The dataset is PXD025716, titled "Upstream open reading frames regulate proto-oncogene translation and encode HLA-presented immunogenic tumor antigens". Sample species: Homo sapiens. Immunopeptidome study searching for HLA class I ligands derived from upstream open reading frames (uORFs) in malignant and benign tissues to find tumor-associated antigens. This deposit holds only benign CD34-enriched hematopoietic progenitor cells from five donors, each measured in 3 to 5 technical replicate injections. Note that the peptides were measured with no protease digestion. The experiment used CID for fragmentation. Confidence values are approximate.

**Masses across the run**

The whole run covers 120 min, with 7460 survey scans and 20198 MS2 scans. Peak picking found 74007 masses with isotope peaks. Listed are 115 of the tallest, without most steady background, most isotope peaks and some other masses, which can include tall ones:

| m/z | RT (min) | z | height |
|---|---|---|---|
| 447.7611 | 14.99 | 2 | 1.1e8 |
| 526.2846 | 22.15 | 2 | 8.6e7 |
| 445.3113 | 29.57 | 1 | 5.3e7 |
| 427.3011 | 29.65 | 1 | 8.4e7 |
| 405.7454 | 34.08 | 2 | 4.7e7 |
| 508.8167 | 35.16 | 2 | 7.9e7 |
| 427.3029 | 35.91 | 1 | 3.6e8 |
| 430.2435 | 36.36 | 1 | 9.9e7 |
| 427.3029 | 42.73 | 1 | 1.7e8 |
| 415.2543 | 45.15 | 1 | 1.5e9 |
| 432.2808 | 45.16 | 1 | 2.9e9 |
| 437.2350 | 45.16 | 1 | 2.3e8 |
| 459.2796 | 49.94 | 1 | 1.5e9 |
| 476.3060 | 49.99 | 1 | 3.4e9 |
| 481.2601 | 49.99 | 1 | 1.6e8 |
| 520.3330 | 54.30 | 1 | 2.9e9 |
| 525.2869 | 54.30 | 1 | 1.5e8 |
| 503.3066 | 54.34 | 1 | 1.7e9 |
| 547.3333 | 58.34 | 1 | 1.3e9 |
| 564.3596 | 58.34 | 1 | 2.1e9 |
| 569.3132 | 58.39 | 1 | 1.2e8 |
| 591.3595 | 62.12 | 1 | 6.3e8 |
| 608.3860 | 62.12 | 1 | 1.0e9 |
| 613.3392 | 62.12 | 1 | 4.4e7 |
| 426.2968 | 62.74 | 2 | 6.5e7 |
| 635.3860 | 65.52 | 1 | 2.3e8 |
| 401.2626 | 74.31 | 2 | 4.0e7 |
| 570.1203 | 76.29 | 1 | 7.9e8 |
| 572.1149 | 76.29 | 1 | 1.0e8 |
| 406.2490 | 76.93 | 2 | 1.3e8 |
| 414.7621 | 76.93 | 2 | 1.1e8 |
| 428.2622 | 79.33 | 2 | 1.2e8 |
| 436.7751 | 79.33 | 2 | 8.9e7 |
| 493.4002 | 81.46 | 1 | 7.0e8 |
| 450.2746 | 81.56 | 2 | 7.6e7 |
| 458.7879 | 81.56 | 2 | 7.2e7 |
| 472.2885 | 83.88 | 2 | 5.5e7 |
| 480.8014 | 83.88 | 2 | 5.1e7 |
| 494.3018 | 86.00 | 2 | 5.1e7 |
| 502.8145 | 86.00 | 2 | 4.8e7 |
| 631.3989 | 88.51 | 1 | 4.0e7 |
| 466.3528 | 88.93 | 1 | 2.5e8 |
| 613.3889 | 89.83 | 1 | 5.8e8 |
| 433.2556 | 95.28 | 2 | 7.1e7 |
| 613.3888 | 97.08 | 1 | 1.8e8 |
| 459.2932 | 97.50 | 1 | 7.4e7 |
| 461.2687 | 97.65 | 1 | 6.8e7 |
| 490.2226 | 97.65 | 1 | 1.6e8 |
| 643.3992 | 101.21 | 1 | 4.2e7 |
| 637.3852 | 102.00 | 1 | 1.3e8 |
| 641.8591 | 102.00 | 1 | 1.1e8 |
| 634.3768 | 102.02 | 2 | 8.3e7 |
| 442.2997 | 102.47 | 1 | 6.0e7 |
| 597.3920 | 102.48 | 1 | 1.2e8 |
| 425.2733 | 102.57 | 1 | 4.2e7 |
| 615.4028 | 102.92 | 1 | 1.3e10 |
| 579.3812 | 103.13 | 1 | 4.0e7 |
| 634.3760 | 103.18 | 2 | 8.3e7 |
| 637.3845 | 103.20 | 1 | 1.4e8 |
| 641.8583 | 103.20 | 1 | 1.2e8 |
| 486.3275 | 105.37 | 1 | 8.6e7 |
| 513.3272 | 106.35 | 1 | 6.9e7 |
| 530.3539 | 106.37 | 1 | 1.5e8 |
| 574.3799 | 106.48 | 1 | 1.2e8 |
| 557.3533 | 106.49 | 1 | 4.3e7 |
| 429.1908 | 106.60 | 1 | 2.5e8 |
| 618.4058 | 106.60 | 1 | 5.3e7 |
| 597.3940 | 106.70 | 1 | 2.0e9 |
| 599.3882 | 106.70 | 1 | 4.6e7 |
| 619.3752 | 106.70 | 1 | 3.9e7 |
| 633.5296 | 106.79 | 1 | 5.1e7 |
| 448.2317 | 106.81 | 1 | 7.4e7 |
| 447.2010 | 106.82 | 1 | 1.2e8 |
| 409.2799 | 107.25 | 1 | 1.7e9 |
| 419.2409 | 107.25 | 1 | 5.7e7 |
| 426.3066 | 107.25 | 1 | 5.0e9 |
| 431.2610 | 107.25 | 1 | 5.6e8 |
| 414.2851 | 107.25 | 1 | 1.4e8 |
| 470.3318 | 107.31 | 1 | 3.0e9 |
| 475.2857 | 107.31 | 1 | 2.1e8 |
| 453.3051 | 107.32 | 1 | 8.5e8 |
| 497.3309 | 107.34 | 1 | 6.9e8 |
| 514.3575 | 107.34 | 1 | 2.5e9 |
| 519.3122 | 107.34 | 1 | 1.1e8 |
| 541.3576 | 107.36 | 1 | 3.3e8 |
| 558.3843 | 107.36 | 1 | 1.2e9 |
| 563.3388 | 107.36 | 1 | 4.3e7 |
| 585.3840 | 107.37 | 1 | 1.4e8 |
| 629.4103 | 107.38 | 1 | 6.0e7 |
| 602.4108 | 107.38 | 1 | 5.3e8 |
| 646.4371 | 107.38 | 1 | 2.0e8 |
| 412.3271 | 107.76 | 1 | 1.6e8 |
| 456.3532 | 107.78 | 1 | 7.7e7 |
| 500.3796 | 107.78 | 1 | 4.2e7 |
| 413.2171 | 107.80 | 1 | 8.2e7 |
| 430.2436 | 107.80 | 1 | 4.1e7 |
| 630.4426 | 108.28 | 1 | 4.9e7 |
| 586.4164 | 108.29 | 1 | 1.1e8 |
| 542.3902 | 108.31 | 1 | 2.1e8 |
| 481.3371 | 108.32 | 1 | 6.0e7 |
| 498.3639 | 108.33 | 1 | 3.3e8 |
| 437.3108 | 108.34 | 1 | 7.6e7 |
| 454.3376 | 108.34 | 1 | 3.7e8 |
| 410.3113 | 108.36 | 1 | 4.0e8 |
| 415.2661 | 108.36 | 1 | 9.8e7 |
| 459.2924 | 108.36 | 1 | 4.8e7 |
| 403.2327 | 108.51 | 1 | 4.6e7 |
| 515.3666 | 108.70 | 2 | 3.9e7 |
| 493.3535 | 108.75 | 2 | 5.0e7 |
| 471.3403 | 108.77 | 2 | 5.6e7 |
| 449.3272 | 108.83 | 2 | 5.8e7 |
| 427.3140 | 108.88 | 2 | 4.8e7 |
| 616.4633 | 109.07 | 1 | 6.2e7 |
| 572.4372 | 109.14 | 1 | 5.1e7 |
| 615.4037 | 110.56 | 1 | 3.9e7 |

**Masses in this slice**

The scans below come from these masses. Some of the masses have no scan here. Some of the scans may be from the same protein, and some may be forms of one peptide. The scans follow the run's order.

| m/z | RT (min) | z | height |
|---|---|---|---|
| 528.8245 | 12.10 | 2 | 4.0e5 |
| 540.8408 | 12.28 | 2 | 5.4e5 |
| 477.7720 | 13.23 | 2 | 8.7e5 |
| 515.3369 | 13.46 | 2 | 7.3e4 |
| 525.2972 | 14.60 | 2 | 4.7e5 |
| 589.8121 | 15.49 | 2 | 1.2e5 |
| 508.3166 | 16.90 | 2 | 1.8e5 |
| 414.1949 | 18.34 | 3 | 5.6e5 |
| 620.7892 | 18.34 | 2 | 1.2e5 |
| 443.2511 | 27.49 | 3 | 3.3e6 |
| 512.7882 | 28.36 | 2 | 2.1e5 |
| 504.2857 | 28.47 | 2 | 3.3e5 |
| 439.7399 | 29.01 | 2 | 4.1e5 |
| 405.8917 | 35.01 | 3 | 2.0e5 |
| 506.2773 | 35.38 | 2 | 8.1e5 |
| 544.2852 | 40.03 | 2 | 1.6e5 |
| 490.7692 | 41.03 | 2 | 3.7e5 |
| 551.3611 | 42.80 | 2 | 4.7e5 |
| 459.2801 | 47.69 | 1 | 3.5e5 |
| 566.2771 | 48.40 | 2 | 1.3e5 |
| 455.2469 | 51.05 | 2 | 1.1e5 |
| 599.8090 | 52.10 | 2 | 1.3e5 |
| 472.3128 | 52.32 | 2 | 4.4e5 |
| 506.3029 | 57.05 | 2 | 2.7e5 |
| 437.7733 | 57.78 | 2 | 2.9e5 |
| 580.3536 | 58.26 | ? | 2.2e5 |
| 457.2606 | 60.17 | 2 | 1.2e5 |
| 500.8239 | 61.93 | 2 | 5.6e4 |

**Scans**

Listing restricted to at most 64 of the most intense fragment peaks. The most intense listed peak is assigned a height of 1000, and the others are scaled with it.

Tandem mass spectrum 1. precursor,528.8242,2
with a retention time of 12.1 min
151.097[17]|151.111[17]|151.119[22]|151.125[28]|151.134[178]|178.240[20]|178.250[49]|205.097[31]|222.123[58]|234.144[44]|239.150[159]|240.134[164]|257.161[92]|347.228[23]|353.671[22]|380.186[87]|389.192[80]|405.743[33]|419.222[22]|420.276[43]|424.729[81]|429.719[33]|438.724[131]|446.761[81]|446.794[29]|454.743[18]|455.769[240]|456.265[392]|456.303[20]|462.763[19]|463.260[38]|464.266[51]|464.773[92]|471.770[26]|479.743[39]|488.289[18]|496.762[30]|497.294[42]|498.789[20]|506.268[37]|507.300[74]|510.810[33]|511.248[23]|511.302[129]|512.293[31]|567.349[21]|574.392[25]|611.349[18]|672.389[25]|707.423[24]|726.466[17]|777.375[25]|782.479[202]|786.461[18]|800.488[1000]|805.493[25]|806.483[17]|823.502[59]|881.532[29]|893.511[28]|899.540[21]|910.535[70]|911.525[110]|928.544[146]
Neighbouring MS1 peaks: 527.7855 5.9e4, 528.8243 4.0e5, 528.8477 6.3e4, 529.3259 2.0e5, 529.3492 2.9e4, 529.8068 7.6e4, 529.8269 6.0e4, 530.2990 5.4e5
Ions assigned: y2 = 234.144, y3 = 347.228, y5 = 574.392, y7 = 800.488, y8 = 928.544, y8++ = 464.773, b2 = 257.161, b5 = 611.349, b7 = 823.502, b8 = 910.535, b8++ = 455.769, y7-H2O = 782.479, y8-NH3 = 911.525, y8-NH3++ = 456.265, b2-H2O = 239.150, b2-NH3 = 240.134, b7-H2O = 805.493, b7-NH3 = 806.483, b8-NH3 = 893.511, b8-H2O++ = 446.761, int(PEKVI) = 567.349
Top hit: KQPEKVISK
Conf.: very strong, 99%
Other candidates: n/a
Protein: Protein PRRC2C (PRRC2C, Q9Y520)

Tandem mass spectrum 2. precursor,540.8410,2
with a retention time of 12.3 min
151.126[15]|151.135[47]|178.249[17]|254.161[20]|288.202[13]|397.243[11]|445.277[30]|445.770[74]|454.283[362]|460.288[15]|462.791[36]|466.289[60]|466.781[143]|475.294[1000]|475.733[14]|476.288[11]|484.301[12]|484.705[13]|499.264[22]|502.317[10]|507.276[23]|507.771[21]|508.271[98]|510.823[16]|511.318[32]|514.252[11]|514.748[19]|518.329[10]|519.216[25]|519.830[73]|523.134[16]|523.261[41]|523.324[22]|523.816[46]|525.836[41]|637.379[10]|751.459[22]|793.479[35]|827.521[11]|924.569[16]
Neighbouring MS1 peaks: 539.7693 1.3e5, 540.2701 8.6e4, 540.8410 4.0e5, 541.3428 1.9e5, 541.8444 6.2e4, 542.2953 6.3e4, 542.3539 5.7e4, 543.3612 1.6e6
Ions assigned: y2 = 288.202, y7 = 827.521, y8 = 924.569, y8++ = 462.791, b2 = 254.161, b6 = 637.379, b7 = 793.479, b7++ = 397.243, b8++ = 475.294, b8-H2O++ = 466.289, b8-NH3++ = 466.781
Top hit: RPSPAKRRL
Conf.: very strong, 98%
Other candidates: n/a
Protein: Telomeric repeat-binding factor 2-interacting protein 1 (TERF2IP, Q9NYB0)

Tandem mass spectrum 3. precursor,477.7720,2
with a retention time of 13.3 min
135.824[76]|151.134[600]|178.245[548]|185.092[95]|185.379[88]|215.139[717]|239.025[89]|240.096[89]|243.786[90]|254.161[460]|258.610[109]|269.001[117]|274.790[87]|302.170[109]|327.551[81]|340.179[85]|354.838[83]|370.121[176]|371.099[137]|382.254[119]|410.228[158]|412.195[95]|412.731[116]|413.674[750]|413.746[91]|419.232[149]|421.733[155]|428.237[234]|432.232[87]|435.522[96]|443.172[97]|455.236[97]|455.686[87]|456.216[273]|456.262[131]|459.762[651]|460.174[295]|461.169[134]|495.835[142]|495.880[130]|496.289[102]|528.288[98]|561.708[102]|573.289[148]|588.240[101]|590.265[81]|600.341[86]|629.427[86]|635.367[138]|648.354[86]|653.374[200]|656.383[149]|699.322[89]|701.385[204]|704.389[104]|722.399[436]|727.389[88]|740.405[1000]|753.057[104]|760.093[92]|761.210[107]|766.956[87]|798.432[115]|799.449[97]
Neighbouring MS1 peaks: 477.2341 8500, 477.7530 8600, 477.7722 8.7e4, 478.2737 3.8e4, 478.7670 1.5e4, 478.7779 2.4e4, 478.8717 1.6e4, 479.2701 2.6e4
Ions assigned: y2 = 215.139, y3 = 302.170, y6 = 573.289, y7 = 701.385, y8 = 798.432, b2 = 254.161, b3 = 382.254, b6 = 653.374, b7 = 740.405, b8++ = 419.232, b6-H2O = 635.367, b7-H2O = 722.399, b8-H2O++ = 410.228
Top hit: RPKPSSSPV
Conf.: very strong, 99%
Other candidates: n/a
Protein: Poly(rC)-binding protein 2 (PCBP2, Q15366)

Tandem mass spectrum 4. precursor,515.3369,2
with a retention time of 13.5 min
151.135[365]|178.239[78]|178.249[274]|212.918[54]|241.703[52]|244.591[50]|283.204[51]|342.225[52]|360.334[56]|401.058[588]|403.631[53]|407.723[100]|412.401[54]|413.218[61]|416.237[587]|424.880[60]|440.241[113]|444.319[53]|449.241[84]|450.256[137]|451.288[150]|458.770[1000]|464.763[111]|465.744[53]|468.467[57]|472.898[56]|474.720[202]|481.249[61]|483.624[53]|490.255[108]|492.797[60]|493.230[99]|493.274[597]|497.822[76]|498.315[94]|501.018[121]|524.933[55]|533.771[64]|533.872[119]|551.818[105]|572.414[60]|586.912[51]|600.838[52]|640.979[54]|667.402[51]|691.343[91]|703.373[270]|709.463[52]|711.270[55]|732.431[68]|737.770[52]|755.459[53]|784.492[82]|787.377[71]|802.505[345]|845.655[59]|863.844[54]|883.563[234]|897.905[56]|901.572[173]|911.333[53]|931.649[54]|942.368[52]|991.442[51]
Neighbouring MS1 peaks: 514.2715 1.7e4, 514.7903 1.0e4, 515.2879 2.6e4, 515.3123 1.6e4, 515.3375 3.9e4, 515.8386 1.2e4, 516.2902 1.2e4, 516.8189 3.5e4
Ions assigned: y4 = 444.319, y5 = 572.414, y7 = 802.505, y8 = 901.572, y8++ = 451.288, b7 = 784.492, b8 = 883.563, y6-H2O++ = 342.225
Top hit: KVTEKVVVK
Conf.: strong, 90%
Other candidates: n/a
Protein: Protein PRRC2C (PRRC2C, Q9Y520)

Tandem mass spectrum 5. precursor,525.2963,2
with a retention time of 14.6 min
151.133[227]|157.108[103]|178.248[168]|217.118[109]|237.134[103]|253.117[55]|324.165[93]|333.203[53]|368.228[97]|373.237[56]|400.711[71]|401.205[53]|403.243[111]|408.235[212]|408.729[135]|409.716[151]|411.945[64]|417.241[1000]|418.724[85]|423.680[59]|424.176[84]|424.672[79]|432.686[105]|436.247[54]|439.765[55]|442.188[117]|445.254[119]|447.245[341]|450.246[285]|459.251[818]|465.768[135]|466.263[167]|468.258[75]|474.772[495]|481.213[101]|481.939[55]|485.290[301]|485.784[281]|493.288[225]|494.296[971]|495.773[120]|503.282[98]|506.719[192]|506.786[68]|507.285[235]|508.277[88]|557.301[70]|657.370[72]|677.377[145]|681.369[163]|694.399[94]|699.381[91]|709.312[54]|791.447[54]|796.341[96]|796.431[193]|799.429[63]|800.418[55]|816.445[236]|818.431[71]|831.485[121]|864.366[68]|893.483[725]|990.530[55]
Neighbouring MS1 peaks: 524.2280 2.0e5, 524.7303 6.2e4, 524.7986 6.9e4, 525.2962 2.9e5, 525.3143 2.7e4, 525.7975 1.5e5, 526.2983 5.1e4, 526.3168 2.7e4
Ions assigned: y2 = 217.118, y5 = 557.301, y7 = 699.381, y8 = 796.431, y9 = 893.483, y9++ = 447.245, b5 = 493.288, b7 = 677.377, b8++ = 417.241, b9++ = 465.768, y7-H2O = 681.369, b2-NH3 = 237.134, b3-H2O = 333.203, b8-NH3 = 816.445, b8-H2O++ = 408.235, b8-NH3++ = 408.729
Top hit: RPPAAPSRPT
Conf.: very strong, 99%
Other candidates: n/a
Protein: Dynamin-2 (DNM2, P50570)

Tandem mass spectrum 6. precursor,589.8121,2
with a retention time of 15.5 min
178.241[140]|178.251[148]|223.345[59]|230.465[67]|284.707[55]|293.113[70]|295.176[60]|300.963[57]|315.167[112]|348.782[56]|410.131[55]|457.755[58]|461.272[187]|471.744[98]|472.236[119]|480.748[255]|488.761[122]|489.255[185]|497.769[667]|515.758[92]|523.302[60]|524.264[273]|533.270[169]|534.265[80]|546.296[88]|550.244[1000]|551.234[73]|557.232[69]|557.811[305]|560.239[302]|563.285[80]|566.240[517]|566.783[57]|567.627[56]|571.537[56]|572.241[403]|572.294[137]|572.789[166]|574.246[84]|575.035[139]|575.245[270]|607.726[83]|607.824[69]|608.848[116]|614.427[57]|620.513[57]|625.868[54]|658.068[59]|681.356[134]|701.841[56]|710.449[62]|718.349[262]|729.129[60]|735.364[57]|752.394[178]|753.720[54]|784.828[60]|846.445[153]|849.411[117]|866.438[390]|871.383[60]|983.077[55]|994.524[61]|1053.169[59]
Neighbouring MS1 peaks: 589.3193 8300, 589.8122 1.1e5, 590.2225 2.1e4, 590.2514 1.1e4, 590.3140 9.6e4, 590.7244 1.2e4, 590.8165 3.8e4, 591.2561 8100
Ions assigned: y4 = 461.272, y6 = 681.356, y7 = 752.394, y8 = 866.438, y9 = 994.524, y9++ = 497.769, y10++ = 546.296, b7 = 718.349, b8 = 846.445, b9++ = 480.748, b10++ = 524.264, y3-H2O = 315.167, y7-NH3 = 735.364, y8-NH3 = 849.411, y9-H2O++ = 488.761, y9-NH3++ = 489.255, b3-H2O = 295.176, b9-H2O++ = 471.744, b9-NH3++ = 472.236
Top hit: SPKNAGYKNSL
Conf.: very strong, 99%
Other candidates: n/a
Protein: Nuclear receptor-interacting protein 1 (NRIP1, P48552)

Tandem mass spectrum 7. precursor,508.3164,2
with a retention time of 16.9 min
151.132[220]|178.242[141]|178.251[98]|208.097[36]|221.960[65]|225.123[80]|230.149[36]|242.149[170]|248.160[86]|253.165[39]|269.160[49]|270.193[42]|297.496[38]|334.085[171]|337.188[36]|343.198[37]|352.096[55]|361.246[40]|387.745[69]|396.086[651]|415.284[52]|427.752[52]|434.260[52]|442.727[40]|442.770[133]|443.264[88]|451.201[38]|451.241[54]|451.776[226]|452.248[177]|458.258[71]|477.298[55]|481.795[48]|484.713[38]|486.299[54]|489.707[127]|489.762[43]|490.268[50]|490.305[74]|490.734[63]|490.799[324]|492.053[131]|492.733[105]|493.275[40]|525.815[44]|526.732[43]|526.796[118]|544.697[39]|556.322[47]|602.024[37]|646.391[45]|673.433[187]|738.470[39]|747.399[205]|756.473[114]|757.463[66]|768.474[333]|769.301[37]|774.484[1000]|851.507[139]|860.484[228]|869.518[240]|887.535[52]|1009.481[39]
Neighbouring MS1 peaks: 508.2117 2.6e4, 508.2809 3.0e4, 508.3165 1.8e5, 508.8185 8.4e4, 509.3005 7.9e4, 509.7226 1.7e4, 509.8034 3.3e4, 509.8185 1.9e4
Ions assigned: y2 = 248.160, y3 = 361.246, y6 = 673.433, y7 = 774.484, y7++ = 387.745, y8++ = 451.776, b2 = 242.149, b3 = 343.198, b5 = 556.322, b7 = 768.474, b8 = 869.518, y2-H2O = 230.149, y7-H2O = 756.473, y7-NH3 = 757.463, y8-H2O++ = 442.770, y8-NH3++ = 443.264, b2-NH3 = 225.123, b8-H2O = 851.507
Top hit: IQTGRVLTK
Conf.: very strong, 99%
Other candidates: n/a
Protein: Pre-mRNA-processing factor 19 (PRPF19, Q9UMS4)

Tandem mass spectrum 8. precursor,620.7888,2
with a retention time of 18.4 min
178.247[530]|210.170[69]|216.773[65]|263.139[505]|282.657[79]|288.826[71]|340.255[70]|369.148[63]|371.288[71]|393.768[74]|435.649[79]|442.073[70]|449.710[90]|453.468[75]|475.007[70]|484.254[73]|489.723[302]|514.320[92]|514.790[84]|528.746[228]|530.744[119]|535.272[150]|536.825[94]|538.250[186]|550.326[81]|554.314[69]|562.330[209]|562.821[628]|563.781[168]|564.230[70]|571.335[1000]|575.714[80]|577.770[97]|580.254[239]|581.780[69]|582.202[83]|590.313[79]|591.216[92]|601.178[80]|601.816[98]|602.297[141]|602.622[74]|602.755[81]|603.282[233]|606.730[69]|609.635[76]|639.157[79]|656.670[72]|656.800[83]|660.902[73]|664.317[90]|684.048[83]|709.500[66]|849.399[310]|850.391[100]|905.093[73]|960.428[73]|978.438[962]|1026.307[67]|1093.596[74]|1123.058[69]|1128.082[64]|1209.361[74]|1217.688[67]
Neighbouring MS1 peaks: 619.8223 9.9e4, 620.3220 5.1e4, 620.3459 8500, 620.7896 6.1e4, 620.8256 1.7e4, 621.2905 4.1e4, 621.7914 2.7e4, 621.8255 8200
Ions assigned: y2 = 263.139, y9++ = 528.746, b5 = 535.272, b6 = 664.317, b8 = 849.399, b9 = 978.438, b9++ = 489.723, b10++ = 538.250, b9-H2O = 960.428
Top hit: SPGRHEGQEPF
Conf.: very strong, 99%
Other candidates: n/a
Protein: Tripeptidyl-peptidase 1 (TPP1, O14773)

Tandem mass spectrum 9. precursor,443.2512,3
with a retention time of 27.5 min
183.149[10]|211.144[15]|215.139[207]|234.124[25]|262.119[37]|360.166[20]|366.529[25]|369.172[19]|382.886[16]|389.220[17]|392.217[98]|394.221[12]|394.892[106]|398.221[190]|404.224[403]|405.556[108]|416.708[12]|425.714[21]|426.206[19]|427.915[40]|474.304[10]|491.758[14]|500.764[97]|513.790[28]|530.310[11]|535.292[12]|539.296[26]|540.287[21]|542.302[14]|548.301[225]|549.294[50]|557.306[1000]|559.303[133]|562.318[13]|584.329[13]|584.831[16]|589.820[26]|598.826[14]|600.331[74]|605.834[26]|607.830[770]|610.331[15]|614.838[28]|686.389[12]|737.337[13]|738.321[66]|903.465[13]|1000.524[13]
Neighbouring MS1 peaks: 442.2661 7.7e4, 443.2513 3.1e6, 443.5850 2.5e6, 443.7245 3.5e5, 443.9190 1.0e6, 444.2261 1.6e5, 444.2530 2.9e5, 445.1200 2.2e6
Ions assigned: y2 = 215.139, y10++ = 559.303, y11++ = 607.830, y11+++ = 405.556, b2 = 211.144, b4 = 530.310, b9++ = 513.790, b10++ = 557.306, b11++ = 605.834, y11-H2O++ = 598.826, b5-NH3 = 610.331, b10-H2O++ = 548.301, a2 = 183.149
Top hit: IPYRPKPSSSPV
Conf.: very strong, 99%
Other candidates: n/a
Protein: Poly(rC)-binding protein 2 (PCBP2, Q15366)

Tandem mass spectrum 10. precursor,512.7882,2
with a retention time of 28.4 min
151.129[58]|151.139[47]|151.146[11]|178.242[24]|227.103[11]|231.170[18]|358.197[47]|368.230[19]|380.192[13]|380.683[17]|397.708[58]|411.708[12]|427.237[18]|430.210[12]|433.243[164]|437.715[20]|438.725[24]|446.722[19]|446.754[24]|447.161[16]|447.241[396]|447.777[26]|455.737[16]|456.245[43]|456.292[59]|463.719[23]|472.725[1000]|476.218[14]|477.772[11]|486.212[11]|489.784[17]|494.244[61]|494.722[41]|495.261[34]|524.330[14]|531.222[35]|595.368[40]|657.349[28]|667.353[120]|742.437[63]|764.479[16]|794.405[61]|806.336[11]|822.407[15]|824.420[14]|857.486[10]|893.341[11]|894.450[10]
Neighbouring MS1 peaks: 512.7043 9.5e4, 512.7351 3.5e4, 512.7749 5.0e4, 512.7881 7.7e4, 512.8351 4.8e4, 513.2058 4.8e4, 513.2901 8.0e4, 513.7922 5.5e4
Ions assigned: y2 = 231.170, y3 = 368.230, y4 = 524.330, y5 = 595.368, y6 = 742.437, b4 = 430.210, b6 = 657.349, b7 = 794.405, b7++ = 397.708, b8++ = 447.241, y7-NH3++ = 427.237, b8-NH3++ = 438.725
Top hit: GPQFARHVL
Conf.: very strong, 99%
Other candidates: n/a
Protein: Protein NYNRIN (NYNRIN, Q9P2P1)

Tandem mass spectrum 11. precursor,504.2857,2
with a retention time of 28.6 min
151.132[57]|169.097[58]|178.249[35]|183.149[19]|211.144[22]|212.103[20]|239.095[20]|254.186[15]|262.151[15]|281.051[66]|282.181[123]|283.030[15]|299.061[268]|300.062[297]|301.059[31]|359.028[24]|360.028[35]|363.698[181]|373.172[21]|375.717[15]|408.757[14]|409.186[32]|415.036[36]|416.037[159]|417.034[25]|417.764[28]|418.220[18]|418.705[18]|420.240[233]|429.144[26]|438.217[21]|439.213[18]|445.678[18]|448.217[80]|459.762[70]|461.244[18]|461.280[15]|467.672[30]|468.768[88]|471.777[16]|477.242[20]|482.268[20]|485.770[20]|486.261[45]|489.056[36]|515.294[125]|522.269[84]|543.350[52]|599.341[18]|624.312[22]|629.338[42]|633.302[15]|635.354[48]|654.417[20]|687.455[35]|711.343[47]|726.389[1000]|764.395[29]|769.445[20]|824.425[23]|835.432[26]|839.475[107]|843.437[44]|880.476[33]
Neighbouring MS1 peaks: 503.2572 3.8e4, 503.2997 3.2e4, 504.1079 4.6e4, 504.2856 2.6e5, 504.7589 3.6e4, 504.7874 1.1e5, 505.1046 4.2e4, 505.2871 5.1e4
Ions assigned: y5 = 515.294, y6 = 629.338, y7 = 726.389, y7++ = 363.698, y8 = 839.475, y8++ = 420.240, y9++ = 468.768, b2 = 169.097, b3 = 282.181, b9++ = 459.762, a3 = 254.186, int(PL-CO) = 183.149, int(PL) = 211.144, int(PN) = 212.103
Top hit: APLPNPRTAA
Conf.: strong, 95%
Other candidates: n/a
Protein: Cell adhesion molecule CEACAM3 (CEACAM3, P40198)
Likely also present: SPLSSRQSF (2+, m/z 504.76): y5 = 624.312, y6 = 711.343, y7 = 824.425, b8 = 843.437

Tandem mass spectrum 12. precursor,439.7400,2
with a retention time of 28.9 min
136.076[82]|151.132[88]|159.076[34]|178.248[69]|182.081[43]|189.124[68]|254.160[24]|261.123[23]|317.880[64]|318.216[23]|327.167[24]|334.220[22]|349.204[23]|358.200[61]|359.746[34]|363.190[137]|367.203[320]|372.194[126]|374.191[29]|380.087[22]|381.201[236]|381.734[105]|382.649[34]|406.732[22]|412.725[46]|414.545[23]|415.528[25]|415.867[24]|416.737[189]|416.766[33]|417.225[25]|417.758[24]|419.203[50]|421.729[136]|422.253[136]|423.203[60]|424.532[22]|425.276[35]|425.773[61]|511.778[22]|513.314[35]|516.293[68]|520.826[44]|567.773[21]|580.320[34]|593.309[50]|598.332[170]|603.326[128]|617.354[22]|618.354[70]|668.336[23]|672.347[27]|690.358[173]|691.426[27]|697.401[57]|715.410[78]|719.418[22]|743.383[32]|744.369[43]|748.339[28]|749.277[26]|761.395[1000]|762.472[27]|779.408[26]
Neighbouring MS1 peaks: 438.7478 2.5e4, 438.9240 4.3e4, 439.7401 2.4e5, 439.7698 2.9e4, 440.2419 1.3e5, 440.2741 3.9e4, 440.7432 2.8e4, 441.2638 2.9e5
Ions assigned: y2 = 189.124, y4 = 363.190, y6 = 618.354, y7 = 715.410, b2 = 261.123, b3 = 417.225, b4 = 516.293, b5 = 603.326, b6 = 690.358, b7 = 761.395, b7++ = 381.201, y7-H2O = 697.401, y7-H2O++ = 349.204, b6-H2O = 672.347, b7-H2O = 743.383, b7-NH3 = 744.369, b7-H2O++ = 372.194, int(SA) = 159.076, int(PR) = 254.160, int(PRVSSA) = 598.332, immonium Y = 136.076
Top hit: YPRVSSAV
Conf.: very strong, 99%
Other candidates: n/a
Protein: Serine/threonine-protein phosphatase 2A 65 kDa regulatory subunit A alpha isoform (PPP2R1A, P30153)

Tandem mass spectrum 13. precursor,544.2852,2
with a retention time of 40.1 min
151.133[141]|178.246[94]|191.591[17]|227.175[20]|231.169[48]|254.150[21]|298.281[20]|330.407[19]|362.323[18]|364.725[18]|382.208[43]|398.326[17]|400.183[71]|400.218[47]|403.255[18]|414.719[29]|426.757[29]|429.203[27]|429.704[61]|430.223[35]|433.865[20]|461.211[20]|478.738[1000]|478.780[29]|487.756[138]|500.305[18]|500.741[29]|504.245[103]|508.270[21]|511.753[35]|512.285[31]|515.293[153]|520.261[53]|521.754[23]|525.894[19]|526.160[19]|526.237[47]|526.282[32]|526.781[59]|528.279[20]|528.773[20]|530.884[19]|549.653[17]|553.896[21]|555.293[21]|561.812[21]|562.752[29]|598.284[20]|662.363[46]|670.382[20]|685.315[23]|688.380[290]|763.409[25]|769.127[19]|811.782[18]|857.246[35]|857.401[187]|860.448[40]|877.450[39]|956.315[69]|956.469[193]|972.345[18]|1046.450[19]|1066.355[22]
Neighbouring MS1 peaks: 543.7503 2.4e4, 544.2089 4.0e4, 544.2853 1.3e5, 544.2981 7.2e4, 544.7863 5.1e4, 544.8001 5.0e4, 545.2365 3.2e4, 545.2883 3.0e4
Ions assigned: y2 = 231.169, y4 = 403.255, b4 = 400.183, b6 = 598.284, b7 = 685.315, b9 = 857.401, b10 = 956.469, y7-H2O = 670.382
Top hit: SPSQPTSTAVL
Conf.: very strong, 99%
Other candidates: n/a
Protein: NACHT, LRR and PYD domains-containing protein 1 (NLRP1, Q9C000)

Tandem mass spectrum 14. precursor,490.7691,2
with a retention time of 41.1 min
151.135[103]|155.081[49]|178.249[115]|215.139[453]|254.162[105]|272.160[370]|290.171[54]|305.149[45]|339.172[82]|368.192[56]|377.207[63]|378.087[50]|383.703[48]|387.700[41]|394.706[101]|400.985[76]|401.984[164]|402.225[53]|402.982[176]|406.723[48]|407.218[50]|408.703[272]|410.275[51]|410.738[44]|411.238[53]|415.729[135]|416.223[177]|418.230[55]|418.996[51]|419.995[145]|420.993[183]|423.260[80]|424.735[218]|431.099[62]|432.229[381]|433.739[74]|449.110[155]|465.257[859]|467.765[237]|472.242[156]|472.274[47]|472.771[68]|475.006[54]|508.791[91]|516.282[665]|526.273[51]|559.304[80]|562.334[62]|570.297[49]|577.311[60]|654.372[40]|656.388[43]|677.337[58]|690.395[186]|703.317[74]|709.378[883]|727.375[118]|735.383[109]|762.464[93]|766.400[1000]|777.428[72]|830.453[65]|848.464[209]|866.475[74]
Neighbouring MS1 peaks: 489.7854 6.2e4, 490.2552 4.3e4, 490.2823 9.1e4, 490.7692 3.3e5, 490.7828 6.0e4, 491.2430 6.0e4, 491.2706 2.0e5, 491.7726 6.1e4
Ions assigned: y2 = 215.139, y3 = 272.160, y5 = 516.282, y7 = 727.375, b2 = 254.162, b4 = 465.257, b6 = 709.378, b7 = 766.400, b7++ = 383.703, b8++ = 432.229, int(GP) = 155.081
Top hit: RPPNPFGPV
Conf.: very strong, 99%
Other candidates: n/a
Protein: Phosphatidylinositol-binding clathrin assembly protein (PICALM, Q13492)

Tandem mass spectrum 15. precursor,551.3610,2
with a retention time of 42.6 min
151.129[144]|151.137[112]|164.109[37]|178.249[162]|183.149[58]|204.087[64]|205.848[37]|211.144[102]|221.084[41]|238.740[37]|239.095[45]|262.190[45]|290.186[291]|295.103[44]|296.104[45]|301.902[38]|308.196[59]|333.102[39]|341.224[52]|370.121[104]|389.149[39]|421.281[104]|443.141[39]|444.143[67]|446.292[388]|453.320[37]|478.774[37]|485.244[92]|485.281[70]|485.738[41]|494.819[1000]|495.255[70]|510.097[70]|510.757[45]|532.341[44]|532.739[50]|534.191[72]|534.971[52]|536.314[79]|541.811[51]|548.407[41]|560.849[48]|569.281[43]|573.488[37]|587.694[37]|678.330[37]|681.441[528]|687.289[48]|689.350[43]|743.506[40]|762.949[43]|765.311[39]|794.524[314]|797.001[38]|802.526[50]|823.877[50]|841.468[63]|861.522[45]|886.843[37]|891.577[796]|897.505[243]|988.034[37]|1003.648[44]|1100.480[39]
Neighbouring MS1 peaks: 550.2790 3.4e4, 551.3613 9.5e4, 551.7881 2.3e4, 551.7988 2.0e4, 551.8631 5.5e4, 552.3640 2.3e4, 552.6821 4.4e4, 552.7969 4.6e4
Ions assigned: y6 = 681.441, y6++ = 341.224, y7 = 794.524, y8 = 891.577, y8++ = 446.292, y9++ = 494.819, b2 = 211.144, b3 = 308.196, b4 = 421.281, b7 = 802.526, b3-H2O = 290.186, a2 = 183.149
Top hit: LPPLPKRPAL
Conf.: very strong, 99%
Other candidates: n/a
Protein: Muscleblind-like protein 1 (MBNL1, Q9NR56)

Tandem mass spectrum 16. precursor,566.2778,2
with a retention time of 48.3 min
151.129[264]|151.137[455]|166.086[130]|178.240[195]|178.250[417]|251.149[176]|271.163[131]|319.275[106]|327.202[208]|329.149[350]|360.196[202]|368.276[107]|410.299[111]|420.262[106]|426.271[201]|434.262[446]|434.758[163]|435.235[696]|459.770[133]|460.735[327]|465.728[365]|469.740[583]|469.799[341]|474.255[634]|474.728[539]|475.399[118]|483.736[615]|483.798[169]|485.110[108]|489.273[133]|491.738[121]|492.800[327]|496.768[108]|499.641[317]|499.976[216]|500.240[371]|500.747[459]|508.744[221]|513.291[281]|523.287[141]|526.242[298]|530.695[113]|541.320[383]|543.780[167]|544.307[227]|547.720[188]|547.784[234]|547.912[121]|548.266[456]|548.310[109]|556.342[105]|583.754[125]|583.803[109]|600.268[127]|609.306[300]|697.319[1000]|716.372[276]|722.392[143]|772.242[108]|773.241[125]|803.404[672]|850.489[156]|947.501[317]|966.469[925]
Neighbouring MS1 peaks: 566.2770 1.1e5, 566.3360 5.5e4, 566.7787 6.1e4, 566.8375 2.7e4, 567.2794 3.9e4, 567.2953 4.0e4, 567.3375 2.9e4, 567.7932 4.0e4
Ions assigned: y1 = 166.086, y2 = 329.149, y5 = 600.268, y6 = 697.319, b4 = 435.235, b7 = 716.372, b8 = 803.404, b9 = 966.469, b9++ = 483.736, b9-H2O++ = 474.728
Top hit: SPHLPPSSYF
Conf.: very strong, 99%
Other candidates: n/a
Protein: Tripeptidyl-peptidase 1 (TPP1, O14773)

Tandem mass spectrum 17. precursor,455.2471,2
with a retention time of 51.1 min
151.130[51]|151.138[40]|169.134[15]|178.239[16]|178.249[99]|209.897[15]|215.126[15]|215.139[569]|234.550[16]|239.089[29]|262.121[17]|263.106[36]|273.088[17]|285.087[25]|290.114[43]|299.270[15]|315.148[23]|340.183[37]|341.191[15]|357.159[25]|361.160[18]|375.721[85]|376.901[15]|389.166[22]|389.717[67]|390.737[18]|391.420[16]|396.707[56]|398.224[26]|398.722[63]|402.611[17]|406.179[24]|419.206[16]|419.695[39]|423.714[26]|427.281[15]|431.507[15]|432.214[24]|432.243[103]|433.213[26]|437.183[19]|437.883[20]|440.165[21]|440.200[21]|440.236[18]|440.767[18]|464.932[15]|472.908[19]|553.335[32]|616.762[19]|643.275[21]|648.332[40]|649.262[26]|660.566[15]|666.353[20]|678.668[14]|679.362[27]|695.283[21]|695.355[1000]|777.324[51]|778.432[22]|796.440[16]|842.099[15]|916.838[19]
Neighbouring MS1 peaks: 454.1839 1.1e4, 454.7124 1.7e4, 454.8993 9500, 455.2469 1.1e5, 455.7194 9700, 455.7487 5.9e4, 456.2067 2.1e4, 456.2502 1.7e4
Ions assigned: y2 = 215.139, y5 = 553.335, b4 = 357.159, b7 = 695.355
Top hit: MPGAPLQPV
Conf.: moderate, 80%
Other candidates: n/a
Protein: Muscleblind-like protein 1 (MBNL1, Q9NR56), if the peptide is right

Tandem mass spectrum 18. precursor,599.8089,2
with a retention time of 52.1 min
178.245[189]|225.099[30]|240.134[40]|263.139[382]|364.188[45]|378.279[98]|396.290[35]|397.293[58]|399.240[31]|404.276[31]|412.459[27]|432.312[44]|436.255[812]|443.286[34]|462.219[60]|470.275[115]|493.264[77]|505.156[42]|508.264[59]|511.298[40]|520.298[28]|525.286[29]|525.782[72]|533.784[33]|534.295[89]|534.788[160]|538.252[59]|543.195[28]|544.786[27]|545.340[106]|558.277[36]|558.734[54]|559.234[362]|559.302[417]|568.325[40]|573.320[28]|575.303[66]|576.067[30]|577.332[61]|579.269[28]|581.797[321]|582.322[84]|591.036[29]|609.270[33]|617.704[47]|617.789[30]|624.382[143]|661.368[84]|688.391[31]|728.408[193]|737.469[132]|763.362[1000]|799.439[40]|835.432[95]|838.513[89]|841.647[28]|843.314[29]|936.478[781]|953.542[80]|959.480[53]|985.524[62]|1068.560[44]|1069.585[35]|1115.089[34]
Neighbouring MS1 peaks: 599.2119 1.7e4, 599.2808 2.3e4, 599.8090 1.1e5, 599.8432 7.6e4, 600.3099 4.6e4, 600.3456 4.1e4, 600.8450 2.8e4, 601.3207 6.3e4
Ions assigned: y2 = 263.139, y3 = 364.188, y5 = 538.252, y7 = 763.362, y9 = 959.480, b3 = 240.134, b5 = 436.255, b7 = 661.368, b9 = 835.432, b10 = 936.478
Top hit: APAPVPQSSTPF
Conf.: strong, 90%
Other candidates: n/a
Protein: DDB1- and CUL4-associated factor 11 (DCAF11, Q8TEB1)
Likely also present: SPRGIILTDNL (2+, m/z 599.84): y4 = 462.219, b5 = 511.298, y5 = 575.303, b6 = 624.382, y6 = 688.391, b7 = 737.469, b8 = 838.513, b9 = 953.542

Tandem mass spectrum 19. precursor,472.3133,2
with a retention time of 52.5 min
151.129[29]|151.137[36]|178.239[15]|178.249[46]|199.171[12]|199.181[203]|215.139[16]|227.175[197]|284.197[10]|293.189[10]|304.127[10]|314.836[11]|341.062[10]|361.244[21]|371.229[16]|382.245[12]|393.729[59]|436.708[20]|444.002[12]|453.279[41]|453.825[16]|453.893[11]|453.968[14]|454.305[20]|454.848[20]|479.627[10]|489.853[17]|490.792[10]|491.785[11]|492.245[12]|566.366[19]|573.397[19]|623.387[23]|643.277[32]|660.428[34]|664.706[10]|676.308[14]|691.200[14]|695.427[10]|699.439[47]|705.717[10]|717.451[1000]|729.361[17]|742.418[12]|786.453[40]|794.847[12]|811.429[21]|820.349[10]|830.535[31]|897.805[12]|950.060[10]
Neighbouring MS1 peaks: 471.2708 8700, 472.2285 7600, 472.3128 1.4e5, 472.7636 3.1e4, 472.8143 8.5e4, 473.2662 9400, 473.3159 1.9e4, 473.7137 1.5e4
Ions assigned: y3 = 361.244, y5 = 573.397, y6 = 660.428, y7 = 717.451, y8 = 830.535, b2 = 227.175, b3 = 284.197, b4 = 371.229, y7-H2O = 699.439, a2 = 199.181, int(LT) = 215.139
Top hit: LLGSVLTIK
Conf.: strong, 90%
Other candidates: LIGSIVLTK, very weak, 5%
The fragments do not clearly separate these candidates.
Protein: Nuclear receptor-interacting protein 1 (NRIP1, P48552)

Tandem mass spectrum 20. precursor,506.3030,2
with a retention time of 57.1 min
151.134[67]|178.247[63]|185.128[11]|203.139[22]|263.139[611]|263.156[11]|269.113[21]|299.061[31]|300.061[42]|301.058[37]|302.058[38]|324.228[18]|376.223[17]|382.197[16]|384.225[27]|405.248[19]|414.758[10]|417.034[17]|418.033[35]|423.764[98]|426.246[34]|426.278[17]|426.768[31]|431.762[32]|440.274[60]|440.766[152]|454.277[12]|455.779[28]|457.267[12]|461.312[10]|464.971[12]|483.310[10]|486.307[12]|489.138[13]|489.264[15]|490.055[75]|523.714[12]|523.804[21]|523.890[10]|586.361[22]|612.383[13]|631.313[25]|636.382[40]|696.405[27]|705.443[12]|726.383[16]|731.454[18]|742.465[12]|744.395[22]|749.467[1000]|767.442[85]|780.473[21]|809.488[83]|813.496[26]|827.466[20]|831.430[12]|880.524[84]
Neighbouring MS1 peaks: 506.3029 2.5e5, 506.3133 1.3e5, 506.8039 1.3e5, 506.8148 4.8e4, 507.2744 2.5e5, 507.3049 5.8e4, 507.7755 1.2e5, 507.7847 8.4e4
Ions assigned: y2 = 263.139, y3 = 376.223, y5 = 586.361, y6 = 742.465, y7 = 813.496, y8++ = 455.779, b4 = 426.246, b6 = 636.382, b7 = 749.467, b8++ = 423.764, b7-H2O = 731.454, b8-H2O++ = 414.758, int(PLL) = 324.228
Top hit: TPARPLLPF
Conf.: very strong, 99%
Other candidates: n/a
Protein: ADP-ribosylation factor-binding protein GGA3 (GGA3, Q9NZ52)

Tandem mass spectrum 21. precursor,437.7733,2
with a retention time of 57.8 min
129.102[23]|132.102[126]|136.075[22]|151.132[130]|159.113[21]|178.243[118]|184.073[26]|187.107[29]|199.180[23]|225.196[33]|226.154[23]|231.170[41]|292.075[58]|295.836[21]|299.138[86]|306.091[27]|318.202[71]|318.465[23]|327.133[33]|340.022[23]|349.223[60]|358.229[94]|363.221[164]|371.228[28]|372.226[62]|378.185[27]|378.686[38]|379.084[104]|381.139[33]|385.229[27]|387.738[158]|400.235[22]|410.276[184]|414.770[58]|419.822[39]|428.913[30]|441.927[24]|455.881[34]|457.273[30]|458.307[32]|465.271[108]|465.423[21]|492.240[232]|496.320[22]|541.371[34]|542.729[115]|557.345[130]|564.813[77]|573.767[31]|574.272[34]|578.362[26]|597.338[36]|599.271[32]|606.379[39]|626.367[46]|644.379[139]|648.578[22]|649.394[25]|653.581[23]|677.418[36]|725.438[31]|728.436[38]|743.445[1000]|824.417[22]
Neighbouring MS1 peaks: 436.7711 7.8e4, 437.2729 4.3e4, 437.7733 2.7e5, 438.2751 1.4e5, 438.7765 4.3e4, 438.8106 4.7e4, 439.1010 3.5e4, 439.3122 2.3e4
Ions assigned: y1 = 132.102, y2 = 231.170, y3 = 318.202, y4 = 465.271, y5 = 578.362, y6 = 649.394, b2 = 226.154, b4 = 410.276, b5 = 557.345, b6 = 644.379, b7 = 743.445, b7++ = 372.226, y7-H2O = 728.436, b6-H2O = 626.367, b7-H2O = 725.438, b7-H2O++ = 363.221, int(SV-CO) = 159.113, int(SV) = 187.107
Top hit: KPALFSVL
Conf.: very strong, 99%
Other candidates: n/a
Protein: Pre-B-cell leukemia transcription factor 2 (PBX2, P40425) (or a close relative)

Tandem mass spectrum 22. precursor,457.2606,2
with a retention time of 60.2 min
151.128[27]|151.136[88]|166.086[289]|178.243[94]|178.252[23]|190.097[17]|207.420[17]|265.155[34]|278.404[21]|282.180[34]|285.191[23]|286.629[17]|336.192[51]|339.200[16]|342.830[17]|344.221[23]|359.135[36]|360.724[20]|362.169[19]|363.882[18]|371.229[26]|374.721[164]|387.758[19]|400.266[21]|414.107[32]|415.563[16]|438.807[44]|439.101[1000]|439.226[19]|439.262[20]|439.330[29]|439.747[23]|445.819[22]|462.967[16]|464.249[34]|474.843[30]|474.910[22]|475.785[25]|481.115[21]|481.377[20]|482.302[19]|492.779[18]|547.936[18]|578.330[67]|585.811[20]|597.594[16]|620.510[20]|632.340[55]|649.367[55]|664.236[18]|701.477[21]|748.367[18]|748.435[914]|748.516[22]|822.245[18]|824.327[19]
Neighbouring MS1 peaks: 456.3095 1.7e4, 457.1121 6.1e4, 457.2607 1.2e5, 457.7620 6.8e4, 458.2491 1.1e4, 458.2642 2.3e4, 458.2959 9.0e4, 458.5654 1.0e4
Ions assigned: y1 = 166.086, y2 = 265.155, y3 = 336.192, y4 = 464.249, y6 = 632.340, b3 = 282.180, b6 = 578.330, b7 = 649.367, b8 = 748.435
Top hit: APLPAQAVF
Conf.: very strong, 99%
Other candidates: n/a
Protein: Piezo-type mechanosensitive ion channel component 1 (PIEZO1, Q92508)

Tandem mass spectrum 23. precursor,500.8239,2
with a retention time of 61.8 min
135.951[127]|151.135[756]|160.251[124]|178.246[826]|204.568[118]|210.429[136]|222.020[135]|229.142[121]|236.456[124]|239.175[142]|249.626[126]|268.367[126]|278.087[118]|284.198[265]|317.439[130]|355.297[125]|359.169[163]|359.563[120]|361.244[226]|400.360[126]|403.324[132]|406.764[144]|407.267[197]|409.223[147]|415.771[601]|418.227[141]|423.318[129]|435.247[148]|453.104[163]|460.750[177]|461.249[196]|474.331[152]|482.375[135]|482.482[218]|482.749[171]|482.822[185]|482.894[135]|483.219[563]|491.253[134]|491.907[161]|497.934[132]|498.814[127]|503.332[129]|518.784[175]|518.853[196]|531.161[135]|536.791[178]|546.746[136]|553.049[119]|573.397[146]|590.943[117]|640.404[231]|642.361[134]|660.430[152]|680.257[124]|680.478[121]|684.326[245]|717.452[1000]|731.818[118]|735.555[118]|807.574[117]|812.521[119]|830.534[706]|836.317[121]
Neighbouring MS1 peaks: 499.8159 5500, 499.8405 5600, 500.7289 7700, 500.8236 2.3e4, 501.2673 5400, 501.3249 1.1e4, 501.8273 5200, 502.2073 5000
Relative to scan 19, the neutral mass is about 57.02 Da heavier. The peaks in common include scan 19's y3, y5, y6, y7 and y8. Moved by the same mass: scan 19's b2 to 284.198 (b3 here).
Ions assigned: y3 = 361.244, y4 = 474.331, y5 = 573.397, y6 = 660.430, y7 = 717.452, y8 = 830.534, y8++ = 415.771, b3 = 284.198, b7 = 640.404, y8-H2O = 812.521, y8-H2O++ = 406.764
Top hit: GLLGSVLTIK
Conf.: very strong, 99%
Other candidates: n/a
Protein: Nuclear receptor-interacting protein 1 (NRIP1, P48552)

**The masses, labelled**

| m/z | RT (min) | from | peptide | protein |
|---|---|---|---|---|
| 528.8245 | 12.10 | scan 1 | KQPEKVISK | PRRC2C |
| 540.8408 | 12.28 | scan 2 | RPSPAKRRL | TERF2IP |
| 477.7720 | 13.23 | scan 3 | RPKPSSSPV | PCBP2 |
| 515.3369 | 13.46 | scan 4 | KVTEKVVVK | PRRC2C |
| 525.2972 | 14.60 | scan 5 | RPPAAPSRPT | DNM2 |
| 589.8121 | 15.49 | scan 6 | SPKNAGYKNSL | NRIP1 |
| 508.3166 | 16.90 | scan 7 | IQTGRVLTK | PRPF19 |
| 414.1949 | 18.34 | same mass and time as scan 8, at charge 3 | SPGRHEGQEPF | TPP1 |
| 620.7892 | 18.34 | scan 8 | SPGRHEGQEPF | TPP1 |
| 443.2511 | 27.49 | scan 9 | IPYRPKPSSSPV | PCBP2 |
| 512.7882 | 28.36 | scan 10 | GPQFARHVL | NYNRIN |
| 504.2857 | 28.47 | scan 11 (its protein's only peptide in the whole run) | APLPNPRTAA | CEACAM3 (rests on one peptide) |
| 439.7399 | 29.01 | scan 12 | YPRVSSAV | PPP2R1A |
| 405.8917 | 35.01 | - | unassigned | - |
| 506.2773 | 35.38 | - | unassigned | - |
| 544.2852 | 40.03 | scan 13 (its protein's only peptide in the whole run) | SPSQPTSTAVL | NLRP1 (rests on one peptide) |
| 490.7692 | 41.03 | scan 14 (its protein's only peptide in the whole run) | RPPNPFGPV | PICALM (rests on one peptide) |
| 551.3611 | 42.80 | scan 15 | LPPLPKRPAL | MBNL1 |
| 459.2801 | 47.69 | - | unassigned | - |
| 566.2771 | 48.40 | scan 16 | SPHLPPSSYF | TPP1 |
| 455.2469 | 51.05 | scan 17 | MPGAPLQPV (uncertain) | MBNL1, if the peptide is right |
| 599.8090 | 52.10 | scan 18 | APAPVPQSSTPF | DCAF11 |
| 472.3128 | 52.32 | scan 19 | LLGSVLTIK | NRIP1 |
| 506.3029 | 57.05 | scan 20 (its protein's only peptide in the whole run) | TPARPLLPF | GGA3 (rests on one peptide) |
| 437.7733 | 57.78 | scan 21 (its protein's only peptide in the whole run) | KPALFSVL | PBX2 (or a close relative) (rests on one peptide) |
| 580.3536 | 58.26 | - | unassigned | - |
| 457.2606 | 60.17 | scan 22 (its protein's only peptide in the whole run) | APLPAQAVF | PIEZO1 (rests on one peptide) |
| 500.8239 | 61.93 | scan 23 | GLLGSVLTIK | NRIP1 |

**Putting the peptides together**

- Scans 1 and 4: 2 peptides of Protein PRRC2C (PRRC2C, Q9Y520). These scans cover residues 1041-1049 and 1136-1144 of its 2896 residues.
- Scans 3 and 9: 2 peptides of Poly(rC)-binding protein 2 (PCBP2, Q15366). These scans cover residues 180-191 of its 365 residues.
- Scans 6, 19 and 23: 3 peptides of Nuclear receptor-interacting protein 1 (NRIP1, P48552). These scans cover residues 356-366 and 1145-1154 of its 1158 residues.
- Scans 8 and 16: 2 peptides of Tripeptidyl-peptidase 1 (TPP1, O14773). These scans cover residues 294-304 and 433-442 of its 563 residues.